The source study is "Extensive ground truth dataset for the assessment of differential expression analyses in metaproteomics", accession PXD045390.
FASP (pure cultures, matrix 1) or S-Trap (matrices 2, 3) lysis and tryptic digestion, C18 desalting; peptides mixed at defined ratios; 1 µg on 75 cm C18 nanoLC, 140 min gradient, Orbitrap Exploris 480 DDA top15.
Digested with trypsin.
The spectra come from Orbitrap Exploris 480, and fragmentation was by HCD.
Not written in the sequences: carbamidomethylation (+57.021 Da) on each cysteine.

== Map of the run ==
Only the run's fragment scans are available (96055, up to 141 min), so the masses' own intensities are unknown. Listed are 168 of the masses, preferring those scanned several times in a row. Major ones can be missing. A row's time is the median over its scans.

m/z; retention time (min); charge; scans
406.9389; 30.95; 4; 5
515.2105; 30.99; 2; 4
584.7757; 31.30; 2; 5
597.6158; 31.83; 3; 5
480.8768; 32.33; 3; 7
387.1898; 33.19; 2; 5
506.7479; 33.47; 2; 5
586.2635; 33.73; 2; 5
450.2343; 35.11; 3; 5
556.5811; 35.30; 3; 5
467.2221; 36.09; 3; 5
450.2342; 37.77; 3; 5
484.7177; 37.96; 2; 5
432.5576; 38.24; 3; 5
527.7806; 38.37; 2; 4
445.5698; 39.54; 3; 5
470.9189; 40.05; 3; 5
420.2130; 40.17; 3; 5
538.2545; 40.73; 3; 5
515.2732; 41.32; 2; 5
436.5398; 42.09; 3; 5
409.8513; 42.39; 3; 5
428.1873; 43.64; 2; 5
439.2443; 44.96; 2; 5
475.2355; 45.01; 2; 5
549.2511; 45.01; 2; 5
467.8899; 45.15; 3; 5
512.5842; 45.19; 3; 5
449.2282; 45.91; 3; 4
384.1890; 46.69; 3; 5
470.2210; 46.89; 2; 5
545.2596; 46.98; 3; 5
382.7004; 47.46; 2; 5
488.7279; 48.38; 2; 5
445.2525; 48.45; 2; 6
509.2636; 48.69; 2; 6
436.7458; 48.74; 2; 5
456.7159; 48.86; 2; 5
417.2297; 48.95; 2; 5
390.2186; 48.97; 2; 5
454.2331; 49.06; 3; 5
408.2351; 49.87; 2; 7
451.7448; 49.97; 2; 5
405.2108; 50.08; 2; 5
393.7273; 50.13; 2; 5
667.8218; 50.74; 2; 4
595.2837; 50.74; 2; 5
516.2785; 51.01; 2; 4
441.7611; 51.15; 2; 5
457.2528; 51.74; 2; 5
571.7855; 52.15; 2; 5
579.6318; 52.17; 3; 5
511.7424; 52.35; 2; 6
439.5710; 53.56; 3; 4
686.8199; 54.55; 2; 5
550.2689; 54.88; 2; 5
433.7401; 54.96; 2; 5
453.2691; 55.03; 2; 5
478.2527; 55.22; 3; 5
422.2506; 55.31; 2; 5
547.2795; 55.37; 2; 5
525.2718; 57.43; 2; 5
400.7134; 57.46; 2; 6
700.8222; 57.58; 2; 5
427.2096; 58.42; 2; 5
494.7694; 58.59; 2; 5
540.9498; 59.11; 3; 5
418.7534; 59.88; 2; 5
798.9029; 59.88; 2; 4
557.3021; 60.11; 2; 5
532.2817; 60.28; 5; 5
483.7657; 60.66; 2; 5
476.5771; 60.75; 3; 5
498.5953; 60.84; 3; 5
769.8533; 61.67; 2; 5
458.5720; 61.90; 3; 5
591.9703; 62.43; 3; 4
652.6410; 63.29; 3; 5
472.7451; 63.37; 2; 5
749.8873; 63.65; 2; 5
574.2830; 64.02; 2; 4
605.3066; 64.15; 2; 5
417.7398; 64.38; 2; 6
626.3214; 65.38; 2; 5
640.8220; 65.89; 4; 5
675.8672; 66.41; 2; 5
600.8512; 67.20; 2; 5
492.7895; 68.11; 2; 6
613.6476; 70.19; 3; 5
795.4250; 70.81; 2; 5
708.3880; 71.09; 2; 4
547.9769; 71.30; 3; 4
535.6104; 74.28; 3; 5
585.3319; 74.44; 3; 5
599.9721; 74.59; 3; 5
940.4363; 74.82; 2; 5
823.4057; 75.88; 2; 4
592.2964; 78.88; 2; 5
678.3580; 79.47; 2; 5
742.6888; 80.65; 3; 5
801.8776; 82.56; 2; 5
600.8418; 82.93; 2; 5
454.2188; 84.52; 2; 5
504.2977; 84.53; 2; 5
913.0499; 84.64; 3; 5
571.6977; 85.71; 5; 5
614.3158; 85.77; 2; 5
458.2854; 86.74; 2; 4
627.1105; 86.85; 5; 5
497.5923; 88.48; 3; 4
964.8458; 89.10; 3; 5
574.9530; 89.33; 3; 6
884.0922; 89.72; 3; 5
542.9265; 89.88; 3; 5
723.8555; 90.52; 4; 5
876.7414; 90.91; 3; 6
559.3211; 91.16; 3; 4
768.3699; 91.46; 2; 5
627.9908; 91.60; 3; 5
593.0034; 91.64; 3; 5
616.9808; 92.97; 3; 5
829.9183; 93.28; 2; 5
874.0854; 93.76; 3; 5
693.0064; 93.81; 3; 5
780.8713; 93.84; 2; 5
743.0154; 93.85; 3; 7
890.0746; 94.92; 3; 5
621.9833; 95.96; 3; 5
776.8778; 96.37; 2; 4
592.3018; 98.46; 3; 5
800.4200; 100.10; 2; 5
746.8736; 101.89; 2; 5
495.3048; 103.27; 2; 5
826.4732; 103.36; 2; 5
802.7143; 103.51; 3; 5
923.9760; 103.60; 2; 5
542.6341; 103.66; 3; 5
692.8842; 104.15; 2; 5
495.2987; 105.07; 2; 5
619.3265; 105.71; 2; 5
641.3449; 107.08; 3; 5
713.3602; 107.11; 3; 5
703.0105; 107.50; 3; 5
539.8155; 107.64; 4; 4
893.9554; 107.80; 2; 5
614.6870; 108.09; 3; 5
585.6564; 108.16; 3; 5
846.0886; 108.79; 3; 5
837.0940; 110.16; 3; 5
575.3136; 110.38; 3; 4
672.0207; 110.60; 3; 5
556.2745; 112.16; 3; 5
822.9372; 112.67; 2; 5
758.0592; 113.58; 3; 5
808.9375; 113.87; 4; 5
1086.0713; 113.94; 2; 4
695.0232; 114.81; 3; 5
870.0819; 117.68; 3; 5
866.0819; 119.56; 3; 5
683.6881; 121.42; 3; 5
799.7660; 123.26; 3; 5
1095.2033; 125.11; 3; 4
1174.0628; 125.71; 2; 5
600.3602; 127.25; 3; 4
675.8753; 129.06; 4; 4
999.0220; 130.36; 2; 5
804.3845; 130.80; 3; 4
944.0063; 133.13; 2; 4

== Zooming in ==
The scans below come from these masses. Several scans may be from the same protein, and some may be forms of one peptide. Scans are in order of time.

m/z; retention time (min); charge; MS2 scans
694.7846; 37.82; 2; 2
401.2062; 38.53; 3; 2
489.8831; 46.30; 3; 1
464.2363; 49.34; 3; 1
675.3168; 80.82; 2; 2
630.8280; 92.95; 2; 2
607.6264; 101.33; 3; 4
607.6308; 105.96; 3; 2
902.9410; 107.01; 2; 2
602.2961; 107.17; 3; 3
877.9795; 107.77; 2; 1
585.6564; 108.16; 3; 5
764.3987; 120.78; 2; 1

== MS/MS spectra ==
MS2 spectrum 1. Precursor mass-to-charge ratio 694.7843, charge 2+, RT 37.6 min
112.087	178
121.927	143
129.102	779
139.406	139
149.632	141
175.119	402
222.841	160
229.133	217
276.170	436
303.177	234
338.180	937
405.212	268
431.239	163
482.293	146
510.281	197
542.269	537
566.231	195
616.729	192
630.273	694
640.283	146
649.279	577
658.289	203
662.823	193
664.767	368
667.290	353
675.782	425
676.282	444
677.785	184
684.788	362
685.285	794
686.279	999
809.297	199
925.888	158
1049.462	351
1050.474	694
Interpretation: unknown

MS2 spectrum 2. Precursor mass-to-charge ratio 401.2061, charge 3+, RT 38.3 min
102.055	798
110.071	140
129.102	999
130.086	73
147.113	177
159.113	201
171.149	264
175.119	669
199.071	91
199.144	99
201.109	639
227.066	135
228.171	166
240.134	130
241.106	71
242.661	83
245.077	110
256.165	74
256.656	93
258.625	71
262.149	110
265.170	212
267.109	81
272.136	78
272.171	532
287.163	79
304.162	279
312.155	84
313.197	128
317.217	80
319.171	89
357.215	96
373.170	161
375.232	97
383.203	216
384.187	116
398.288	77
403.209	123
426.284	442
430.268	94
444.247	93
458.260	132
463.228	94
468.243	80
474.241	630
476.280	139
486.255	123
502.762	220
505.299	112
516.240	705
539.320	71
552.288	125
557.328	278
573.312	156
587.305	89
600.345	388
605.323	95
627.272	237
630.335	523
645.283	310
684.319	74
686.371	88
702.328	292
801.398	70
Interpretation: VKESLEDPER, firm
Protein: Dihydrolipoyllysine-residue succinyltransferase component of 2-oxoglutarate dehydrogenase complex (citM, Q1MAW6, Rhizobium johnstonii)
Labelled peaks: E immonium (102.055) | y1+ (175.119) | y3++ (201.109) | b2+ (228.171) | y4++ (258.625) | y2+ (304.162) | b3+ (357.215) | y3-H2O+ (383.203) | y3-NH3+ (384.187) | b4+ (444.247) | int KESL (458.260) | y4+ (516.240) | b5-H2O+ (539.320) | b5+ (557.328) | y5-H2O+ (627.272) | y5+ (645.283) | b6+ (686.371) | b7+ (801.398)

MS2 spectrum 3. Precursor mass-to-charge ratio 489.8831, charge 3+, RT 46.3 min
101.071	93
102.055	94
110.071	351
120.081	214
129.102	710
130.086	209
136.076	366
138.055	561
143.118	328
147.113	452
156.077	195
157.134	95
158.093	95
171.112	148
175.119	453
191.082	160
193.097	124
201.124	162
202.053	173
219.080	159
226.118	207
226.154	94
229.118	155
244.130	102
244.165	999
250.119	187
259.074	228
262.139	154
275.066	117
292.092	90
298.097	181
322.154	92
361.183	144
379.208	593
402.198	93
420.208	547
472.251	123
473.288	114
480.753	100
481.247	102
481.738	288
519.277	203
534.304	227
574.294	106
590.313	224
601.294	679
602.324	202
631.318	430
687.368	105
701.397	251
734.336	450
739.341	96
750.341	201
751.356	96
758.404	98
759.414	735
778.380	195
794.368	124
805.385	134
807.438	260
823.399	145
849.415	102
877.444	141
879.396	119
Interpretation: NYCHVGM[+15.9949]AVGTDK, firm
Protein: Dihydrolipoyllysine-residue succinyltransferase component of 2-oxoglutarate dehydrogenase complex (citM, Q1MAW6, Rhizobium johnstonii)
Labelled peaks: H immonium (110.071) | y1-H2O+ (129.102) | y1-NH3+ (130.086) | Y immonium (136.076) | y1+ (147.113) | y2-H2O+ (244.130) | a2+ (250.119) | y2+ (262.139) | y4-H2O+ (402.198) | y4+ (420.208) | y5+ (519.277) | y6+ (590.313) | y8+ (794.368)
Probable second peptide in the scan: RSELDFGR (2+), giving y1+ (175.119) | y3+ (379.208) | b5+ (601.294) | b7+ (805.385) | y7+ (823.399)

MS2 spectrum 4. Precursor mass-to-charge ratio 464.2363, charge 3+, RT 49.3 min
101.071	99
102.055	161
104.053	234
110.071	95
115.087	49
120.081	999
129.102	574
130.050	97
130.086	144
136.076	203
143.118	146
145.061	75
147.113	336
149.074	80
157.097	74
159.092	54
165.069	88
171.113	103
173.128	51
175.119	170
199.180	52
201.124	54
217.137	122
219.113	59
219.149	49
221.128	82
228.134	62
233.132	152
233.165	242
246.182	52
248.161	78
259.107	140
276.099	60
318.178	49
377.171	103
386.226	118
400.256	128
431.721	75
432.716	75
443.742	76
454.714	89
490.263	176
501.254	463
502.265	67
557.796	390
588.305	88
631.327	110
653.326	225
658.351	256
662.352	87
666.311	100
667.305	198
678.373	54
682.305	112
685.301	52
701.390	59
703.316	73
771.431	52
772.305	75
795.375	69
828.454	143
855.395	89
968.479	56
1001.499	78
Interpretation: [+42.0106]-SFIDDDRPQKK, firm
Protein: DUF1192 domain-containing protein (RL4015, Q1MC27, Rhizobium johnstonii)
Labelled peaks: Q immonium (101.071) | a1+ (102.055) | F immonium (120.081) | y1-H2O+ (129.102) | b1+ (130.050) | y1-NH3+ (130.086) | y1+ (147.113) | b2-H2O+ (259.107) | y6++ (386.226) | y7++ (443.742) | y8++ (501.254) | y9++ (557.796) | y10++ (631.327) | y8+ (1001.499)

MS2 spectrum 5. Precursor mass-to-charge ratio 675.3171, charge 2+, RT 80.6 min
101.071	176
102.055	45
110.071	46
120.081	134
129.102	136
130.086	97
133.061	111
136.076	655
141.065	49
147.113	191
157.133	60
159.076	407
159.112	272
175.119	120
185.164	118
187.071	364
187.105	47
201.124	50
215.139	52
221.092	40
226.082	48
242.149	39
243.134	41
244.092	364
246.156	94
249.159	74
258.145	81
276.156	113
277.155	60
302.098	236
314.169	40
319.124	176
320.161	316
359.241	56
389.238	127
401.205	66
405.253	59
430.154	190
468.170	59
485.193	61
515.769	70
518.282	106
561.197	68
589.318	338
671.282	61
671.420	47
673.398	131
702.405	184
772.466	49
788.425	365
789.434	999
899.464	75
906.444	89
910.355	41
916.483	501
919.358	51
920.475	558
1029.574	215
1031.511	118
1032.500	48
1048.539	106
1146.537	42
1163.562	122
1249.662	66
Interpretation: DADQMSIAEIEK, firm
Protein: Dihydrolipoyllysine-residue succinyltransferase component of 2-oxoglutarate dehydrogenase complex (citM, Q1MAW6, Rhizobium johnstonii)
Labelled peaks: Q immonium (101.071) | E immonium (102.055) | y1-H2O+ (129.102) | y1-NH3+ (130.086) | y1+ (147.113) | a2+ (159.076) | b2+ (187.071) | int SI (201.124) | int EI-CO (215.139) | int EI (243.134) | int DQ (244.092) | y2-H2O+ (258.145) | y2+ (276.156) | b3+ (302.098) | int IAE (314.169) | y3+ (389.238) | int SIAE (401.205) | b4+ (430.154) | y9-H2O++ (515.769) | y4+ (518.282) | b5+ (561.197) | y5+ (589.318) | y6+ (702.405) | y7+ (789.434) | y8+ (920.475) | y9-NH3+ (1031.511) | y9+ (1048.539) | y10-NH3+ (1146.537) | y10+ (1163.562)
Probable second peptide in the scan: VGYLQDSNLIAR (2+), giving y1+ (175.119) | y2+ (246.156) | b3+ (320.161) | y3+ (359.241) | y6+ (673.398) | y7+ (788.425) | y8+ (916.483) | y9+ (1029.574)

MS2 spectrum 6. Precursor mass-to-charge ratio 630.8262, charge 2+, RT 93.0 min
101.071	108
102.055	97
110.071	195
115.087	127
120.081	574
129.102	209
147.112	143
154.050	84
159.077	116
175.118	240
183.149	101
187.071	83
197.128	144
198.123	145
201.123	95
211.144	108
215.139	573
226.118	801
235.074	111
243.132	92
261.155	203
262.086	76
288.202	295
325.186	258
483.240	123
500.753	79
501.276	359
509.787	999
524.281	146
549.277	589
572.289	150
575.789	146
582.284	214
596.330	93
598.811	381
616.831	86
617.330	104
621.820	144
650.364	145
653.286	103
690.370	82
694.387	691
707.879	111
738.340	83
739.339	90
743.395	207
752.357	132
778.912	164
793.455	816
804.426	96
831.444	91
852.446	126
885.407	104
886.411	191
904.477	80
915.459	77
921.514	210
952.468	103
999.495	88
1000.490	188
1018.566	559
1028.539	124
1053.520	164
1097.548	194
Interpretation: unassigned
Several fragments fit a peptide of similar m/z: EIPQVGLTTFR (2+), giving y1+ (175.118) | b2+ (243.132) | y4+ (524.281) | y6+ (694.387) | y7+ (793.455) | y8+ (921.514) | y9+ (1018.566)

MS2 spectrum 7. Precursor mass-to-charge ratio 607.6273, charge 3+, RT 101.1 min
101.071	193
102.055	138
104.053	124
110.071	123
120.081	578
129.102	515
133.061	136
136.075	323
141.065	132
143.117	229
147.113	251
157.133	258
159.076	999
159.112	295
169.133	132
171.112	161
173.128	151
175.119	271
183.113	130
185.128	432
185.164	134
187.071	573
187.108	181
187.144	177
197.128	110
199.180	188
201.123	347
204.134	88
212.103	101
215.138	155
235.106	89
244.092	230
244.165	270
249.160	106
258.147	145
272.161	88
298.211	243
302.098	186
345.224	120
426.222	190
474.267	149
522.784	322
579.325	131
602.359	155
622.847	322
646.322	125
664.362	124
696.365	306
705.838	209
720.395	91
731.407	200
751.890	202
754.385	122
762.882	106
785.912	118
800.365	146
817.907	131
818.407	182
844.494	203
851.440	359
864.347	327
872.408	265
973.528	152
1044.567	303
Interpretation: DADQM[+15.9949]SIAEIEKELGR, firm
Protein: Dihydrolipoyllysine-residue succinyltransferase component of 2-oxoglutarate dehydrogenase complex (citM, Q1MAW6, Rhizobium johnstonii)
Labelled peaks: Q immonium (101.071) | E immonium (102.055) | M immonium (104.053) | a2+ (159.076) | y1+ (175.119) | b2+ (187.071) | int SIA (272.161) | b3+ (302.098) | y3+ (345.224) | y4+ (474.267) | y9++ (522.784) | y10++ (579.325) | y5+ (602.359) | y11++ (622.847) | y12-CH4SO++ (664.362) | y12++ (696.365) | y6+ (731.407) | y13-NH3++ (751.890) | y14++ (817.907) | y14++ 13C (818.407) | y7+ (844.494) | y8+ (973.528) | y9+ (1044.567)

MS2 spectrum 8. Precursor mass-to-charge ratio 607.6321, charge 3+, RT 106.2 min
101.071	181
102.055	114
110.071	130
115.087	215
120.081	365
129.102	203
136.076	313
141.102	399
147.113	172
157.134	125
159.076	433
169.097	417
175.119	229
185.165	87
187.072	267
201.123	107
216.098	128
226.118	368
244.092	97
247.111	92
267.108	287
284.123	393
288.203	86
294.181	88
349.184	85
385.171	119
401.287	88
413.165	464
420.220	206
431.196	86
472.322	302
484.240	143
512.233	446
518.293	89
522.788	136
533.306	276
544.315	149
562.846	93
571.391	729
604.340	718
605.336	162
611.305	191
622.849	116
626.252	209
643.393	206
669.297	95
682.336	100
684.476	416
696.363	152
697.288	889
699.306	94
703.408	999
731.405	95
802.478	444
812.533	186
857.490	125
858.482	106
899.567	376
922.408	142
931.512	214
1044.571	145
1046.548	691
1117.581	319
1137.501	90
Same precursor as scan 7, but 5 min later. The peaks in common include scan 7's b2+, y1+, y6+, y9+, y9++, y11++ and y12++.
Interpretation: DADQM[+15.9949]SIAEIEKELGR, good
Protein: Dihydrolipoyllysine-residue succinyltransferase component of 2-oxoglutarate dehydrogenase complex (citM, Q1MAW6, Rhizobium johnstonii)
Labelled peaks: Q immonium (101.071) | E immonium (102.055) | a2+ (159.076) | y1+ (175.119) | b2+ (187.072) | y9++ (522.788) | y11++ (622.849) | y12++ (696.363) | y6+ (731.405) | y9+ (1044.571)
Probable second peptide in the scan: HEPFDAPQSQIVALLR (3+), giving b2+ (267.108) | y2+ (288.203) | y3+ (401.287) | y4+ (472.322) | y5+ (571.391) | y6+ (684.476) | y7+ (812.533) | y8+ (899.567) | b8+ (922.408) | b10+ (1137.501)

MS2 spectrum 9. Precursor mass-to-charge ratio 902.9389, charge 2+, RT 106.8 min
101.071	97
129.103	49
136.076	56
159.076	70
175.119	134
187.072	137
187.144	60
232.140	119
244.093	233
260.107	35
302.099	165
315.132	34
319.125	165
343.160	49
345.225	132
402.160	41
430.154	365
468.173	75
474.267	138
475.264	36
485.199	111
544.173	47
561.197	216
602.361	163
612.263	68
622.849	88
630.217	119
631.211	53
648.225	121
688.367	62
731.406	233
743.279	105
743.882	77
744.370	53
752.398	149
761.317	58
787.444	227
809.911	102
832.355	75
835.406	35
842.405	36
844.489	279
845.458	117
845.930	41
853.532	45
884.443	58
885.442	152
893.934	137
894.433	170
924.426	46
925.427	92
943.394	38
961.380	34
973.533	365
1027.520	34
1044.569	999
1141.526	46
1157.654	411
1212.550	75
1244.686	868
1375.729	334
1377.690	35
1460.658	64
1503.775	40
Compared with scan 7, the neutral mass is about 16.00 Da lighter. Shared peaks include scan 7's y3+, y4+, y5+, y6+, y7+, y8+, y9+ and y11++. Moved by the same mass, divided by the ion's charge: that scan's y12++ to 688.367, y14++ to 809.911.
Interpretation: DADQMSIAEIEKELGR, firm
Protein: Dihydrolipoyllysine-residue succinyltransferase component of 2-oxoglutarate dehydrogenase complex (citM, Q1MAW6, Rhizobium johnstonii)
Labelled peaks: Q immonium (101.071) | a2+ (159.076) | y1+ (175.119) | b2+ (187.072) | y2+ (232.140) | int DQ (244.093) | int QM (260.107) | b3+ (302.099) | int ADQ (315.132) | y3+ (345.225) | a4+ (402.160) | b4+ (430.154) | y4+ (474.267) | b5-NH3+ (544.173) | b5+ (561.197) | y5+ (602.361) | y11++ (622.849) | b6-H2O+ (630.217) | b6+ (648.225) | y12++ (688.367) | y6+ (731.406) | y13-NH3++ (743.882) | y13++ (752.398) | b7+ (761.317) | y14++ (809.911) | b8+ (832.355) | y7+ (844.489) | prec-H2O++ (893.934) | prec-NH3++ (894.433) | y8+ (973.533) | y9+ (1044.569) | y10+ (1157.654) | y11+ (1244.686) | y12+ (1375.729) | b13+ (1460.658) | y13+ (1503.775)

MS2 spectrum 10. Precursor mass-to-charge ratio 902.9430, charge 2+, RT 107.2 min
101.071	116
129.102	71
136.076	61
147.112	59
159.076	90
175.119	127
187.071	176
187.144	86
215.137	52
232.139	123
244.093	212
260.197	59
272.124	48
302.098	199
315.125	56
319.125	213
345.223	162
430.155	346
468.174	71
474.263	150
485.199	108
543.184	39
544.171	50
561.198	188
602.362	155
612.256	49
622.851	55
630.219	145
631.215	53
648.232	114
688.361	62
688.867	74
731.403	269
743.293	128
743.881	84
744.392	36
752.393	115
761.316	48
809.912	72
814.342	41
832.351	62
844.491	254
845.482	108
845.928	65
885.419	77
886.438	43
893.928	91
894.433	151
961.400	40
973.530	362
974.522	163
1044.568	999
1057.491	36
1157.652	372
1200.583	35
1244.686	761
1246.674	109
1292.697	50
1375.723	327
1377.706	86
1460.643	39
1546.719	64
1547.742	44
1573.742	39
The same precursor as scan 9 and at about the same time. The peaks in common include scan 9's y9+, y10+, y11+, y11++, y12+, y12++, y13++ and y14++.
Interpretation: DADQMSIAEIEKELGR, firm
Protein: Dihydrolipoyllysine-residue succinyltransferase component of 2-oxoglutarate dehydrogenase complex (citM, Q1MAW6, Rhizobium johnstonii)
Labelled peaks: Q immonium (101.071) | a2+ (159.076) | y1+ (175.119) | b2+ (187.071) | y2+ (232.139) | int DQ (244.093) | b3+ (302.098) | y3+ (345.223) | b4+ (430.155) | y4+ (474.263) | b5-H2O+ (543.184) | b5-NH3+ (544.171) | b5+ (561.198) | y5+ (602.362) | y11++ (622.851) | b6-H2O+ (630.219) | b6+ (648.232) | y12++ (688.361) | y12++ 13C (688.867) | y6+ (731.403) | b7-H2O+ (743.293) | y13-NH3++ (743.881) | y13++ (752.393) | b7+ (761.316) | y14++ (809.912) | b8-H2O+ (814.342) | b8+ (832.351) | y7+ (844.491) | prec-H2O++ (893.928) | prec-NH3++ (894.433) | b9+ (961.400) | y8+ (973.530) | y9+ (1044.568) | y10+ (1157.652) | y11+ (1244.686) | y12+ (1375.723) | b13+ (1460.643) | b14+ (1573.742)

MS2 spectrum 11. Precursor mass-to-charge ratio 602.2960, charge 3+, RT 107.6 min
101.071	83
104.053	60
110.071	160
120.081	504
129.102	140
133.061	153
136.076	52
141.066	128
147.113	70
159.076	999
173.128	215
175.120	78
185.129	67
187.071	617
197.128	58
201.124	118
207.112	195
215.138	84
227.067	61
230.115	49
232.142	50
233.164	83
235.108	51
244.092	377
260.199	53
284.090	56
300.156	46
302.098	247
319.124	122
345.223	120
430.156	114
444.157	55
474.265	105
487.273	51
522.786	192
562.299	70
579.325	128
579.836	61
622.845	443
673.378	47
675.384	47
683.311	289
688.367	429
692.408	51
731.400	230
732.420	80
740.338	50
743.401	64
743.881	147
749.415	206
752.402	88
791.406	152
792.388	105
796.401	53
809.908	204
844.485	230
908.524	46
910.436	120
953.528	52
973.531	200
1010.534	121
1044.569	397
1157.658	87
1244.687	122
The same neutral mass as scan 9, at another charge. Shared peaks include scan 9's y8+, y9+, y10+, y11+, y11++, y12++, y13++ and y14++.
Interpretation: DADQMSIAEIEKELGR, firm
Protein: Dihydrolipoyllysine-residue succinyltransferase component of 2-oxoglutarate dehydrogenase complex (citM, Q1MAW6, Rhizobium johnstonii)
Labelled peaks: Q immonium (101.071) | M immonium (104.053) | a2+ (159.076) | int SI-CO (173.128) | y1+ (175.120) | int IA (185.129) | b2+ (187.071) | int SI (201.124) | y2+ (232.142) | int DQ (244.092) | b3-H2O+ (284.090) | int ELG (300.156) | b3+ (302.098) | y3+ (345.223) | b4+ (430.156) | y4+ (474.265) | y8++ (487.273) | y9++ (522.786) | y10++ (579.325) | y11++ (622.845) | y12++ (688.367) | y6+ (731.400) | y13-H2O++ (743.401) | y13-NH3++ (743.881) | y13++ (752.402) | y14++ (809.908) | y7+ (844.485) | y8+ (973.531) | y9+ (1044.569) | y10+ (1157.658) | y11+ (1244.687)

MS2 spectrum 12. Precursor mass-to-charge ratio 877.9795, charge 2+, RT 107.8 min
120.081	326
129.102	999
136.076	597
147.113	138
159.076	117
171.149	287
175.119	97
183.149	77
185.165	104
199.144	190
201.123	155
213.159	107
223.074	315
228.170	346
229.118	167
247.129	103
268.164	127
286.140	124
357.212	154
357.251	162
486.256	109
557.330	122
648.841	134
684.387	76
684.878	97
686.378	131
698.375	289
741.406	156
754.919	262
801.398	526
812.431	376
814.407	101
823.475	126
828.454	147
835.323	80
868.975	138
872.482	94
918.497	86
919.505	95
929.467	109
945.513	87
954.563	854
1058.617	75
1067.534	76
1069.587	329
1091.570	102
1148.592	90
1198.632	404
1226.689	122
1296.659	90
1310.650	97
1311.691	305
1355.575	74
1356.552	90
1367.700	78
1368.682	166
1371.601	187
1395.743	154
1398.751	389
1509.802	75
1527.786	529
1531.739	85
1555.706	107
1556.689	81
Relative to scan 2, this peptide measures about 553.35 Da heavier. Shared peaks include scan 2's b2+, b3+, b5+, b6+ and b7+. Shifted by that mass: scan 2's y4+ to 1069.587 (y9+ here), y5+ to 1198.632 (y10+ here).
Interpretation: VKESLEDPERLVLDL, firm
Protein: Dihydrolipoyllysine-residue succinyltransferase component of 2-oxoglutarate dehydrogenase complex (citM, Q1MAW6, Rhizobium johnstonii)
Labelled peaks: int LV-CO (185.165) | int SL (201.123) | int LV (213.159) | b2+ (228.170) | y2-H2O+ (229.118) | y2+ (247.129) | b3+ (357.212) | b5+ (557.330) | b11++ (648.841) | b6+ (686.378) | b12++ (698.375) | b13++ (754.919) | b7+ (801.398) | b14++ (812.431) | y14++ (828.454) | prec-H2O++ (868.975) | y8+ (954.563) | y9+ (1069.587) | y10+ (1198.632) | b12+ (1395.743) | y12+ (1398.751) | y13+ (1527.786)

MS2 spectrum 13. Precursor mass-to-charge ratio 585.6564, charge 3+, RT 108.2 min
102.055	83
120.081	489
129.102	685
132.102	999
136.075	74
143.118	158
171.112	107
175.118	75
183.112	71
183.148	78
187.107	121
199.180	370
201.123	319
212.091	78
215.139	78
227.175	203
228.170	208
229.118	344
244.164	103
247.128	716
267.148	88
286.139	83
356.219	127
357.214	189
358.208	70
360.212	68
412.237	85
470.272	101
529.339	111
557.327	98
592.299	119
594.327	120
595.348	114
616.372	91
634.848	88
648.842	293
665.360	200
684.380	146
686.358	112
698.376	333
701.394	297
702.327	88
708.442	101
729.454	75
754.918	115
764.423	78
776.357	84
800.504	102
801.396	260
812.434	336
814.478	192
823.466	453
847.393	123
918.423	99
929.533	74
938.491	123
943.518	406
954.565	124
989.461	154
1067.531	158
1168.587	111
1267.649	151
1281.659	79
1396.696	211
Same neutral mass as scan 12, at another charge and at about the same time. The peaks in common include that scan's b5+, b7+, b11++, b12++, b13++, b14++, y2+ and y8+.
Interpretation: VKESLEDPERLVLDL, firm
Protein: Dihydrolipoyllysine-residue succinyltransferase component of 2-oxoglutarate dehydrogenase complex (citM, Q1MAW6, Rhizobium johnstonii)
Labelled peaks: E immonium (102.055) | y1+ (132.102) | b2+ (228.170) | y2-H2O+ (229.118) | y2+ (247.128) | y6-NH3++ (356.219) | b3+ (357.214) | y3+ (360.212) | b5+ (557.327) | b10++ (592.299) | b11++ (648.842) | b12++ (698.376) | int PERLVL (708.442) | b13++ (754.918) | b7+ (801.396) | b14++ (812.434) | y8+ (954.565)

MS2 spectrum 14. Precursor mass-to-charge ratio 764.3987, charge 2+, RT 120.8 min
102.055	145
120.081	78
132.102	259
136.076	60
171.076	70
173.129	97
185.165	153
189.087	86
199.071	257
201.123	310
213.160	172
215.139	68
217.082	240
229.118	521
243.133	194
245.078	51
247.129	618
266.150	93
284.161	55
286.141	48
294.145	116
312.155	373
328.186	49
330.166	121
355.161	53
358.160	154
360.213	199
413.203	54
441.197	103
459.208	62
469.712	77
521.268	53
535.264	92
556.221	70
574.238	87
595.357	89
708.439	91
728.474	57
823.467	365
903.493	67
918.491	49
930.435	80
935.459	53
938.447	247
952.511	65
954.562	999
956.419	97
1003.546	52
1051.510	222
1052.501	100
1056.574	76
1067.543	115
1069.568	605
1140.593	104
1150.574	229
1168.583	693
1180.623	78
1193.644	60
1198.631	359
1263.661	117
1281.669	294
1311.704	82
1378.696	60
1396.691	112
Against scan 12, the neutral mass is about 227.16 Da lighter. Shared peaks include that scan's y2+, y8+ and y10+. Shifted by that mass, divided by the ion's charge: scan 12's b5+ to 330.166 (b3+ here), b6+ to 459.208 (b4+ here), b7+ to 574.238 (b5+ here), b11++ to 535.264 (b9++ here), b12+ to 1168.583 (b10+ here).
Interpretation: ESLEDPERLVLDL, firm
Protein: Dihydrolipoyllysine-residue succinyltransferase component of 2-oxoglutarate dehydrogenase complex (citM, Q1MAW6, Rhizobium johnstonii)
Labelled peaks: a1+ (102.055) | y1+ (132.102) | int SL-CO (173.129) | int LV-CO (185.165) | a2+ (189.087) | b2-H2O+ (199.071) | int SL (201.123) | int LV (213.160) | int LE-CO (215.139) | b2+ (217.082) | y2-H2O+ (229.118) | int LE (243.133) | int ED (245.078) | y2+ (247.129) | b3-H2O+ (312.155) | int VLD (328.186) | b3+ (330.166) | int LED (358.160) | y3+ (360.213) | b4-H2O+ (441.197) | b4+ (459.208) | b8-H2O++ (469.712) | b9++ (535.264) | b5-H2O+ (556.221) | b5+ (574.238) | int PERLV (595.357) | int PERLVL (708.439) | y6+ (728.474) | y8+ (954.562) | b9-H2O+ (1051.510) | a10+ (1140.593) | b10-H2O+ (1150.574) | b10+ (1168.583) | y10-H2O+ (1180.623) | y10+ (1198.631) | b11-H2O+ (1263.661) | b11+ (1281.669) | y11+ (1311.704) | b12-H2O+ (1378.696) | b12+ (1396.691)

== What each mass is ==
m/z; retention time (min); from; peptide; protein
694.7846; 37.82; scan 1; unknown; -
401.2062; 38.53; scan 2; VKESLEDPER; citM
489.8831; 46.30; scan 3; NYCHVGM[+15.9949]AVGTDK; citM
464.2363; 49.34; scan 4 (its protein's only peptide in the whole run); [+42.0106]-SFIDDDRPQKK; DUF1192 domain-containing protein (Q1MC27) (rests on one peptide)
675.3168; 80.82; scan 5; DADQMSIAEIEK; citM
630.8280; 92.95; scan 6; unknown; -
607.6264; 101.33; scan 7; DADQM[+15.9949]SIAEIEKELGR; citM
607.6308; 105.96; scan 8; DADQM[+15.9949]SIAEIEKELGR; citM
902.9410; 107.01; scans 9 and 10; DADQMSIAEIEKELGR; citM
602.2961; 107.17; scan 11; DADQMSIAEIEKELGR; citM
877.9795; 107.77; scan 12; VKESLEDPERLVLDL; citM
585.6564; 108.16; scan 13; VKESLEDPERLVLDL; citM
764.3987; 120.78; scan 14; ESLEDPERLVLDL; citM

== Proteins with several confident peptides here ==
- Scans 2, 3, 5, 7, 8, 9, 10, 11, 12, 13 and 14: 6 peptides of Dihydrolipoyllysine-residue succinyltransferase component of 2-oxoglutarate dehydrogenase complex (citM, Q1MAW6, Rhizobium johnstonii). These scans cover residues 285-297, 306-321 and 411-425 of its 425 residues.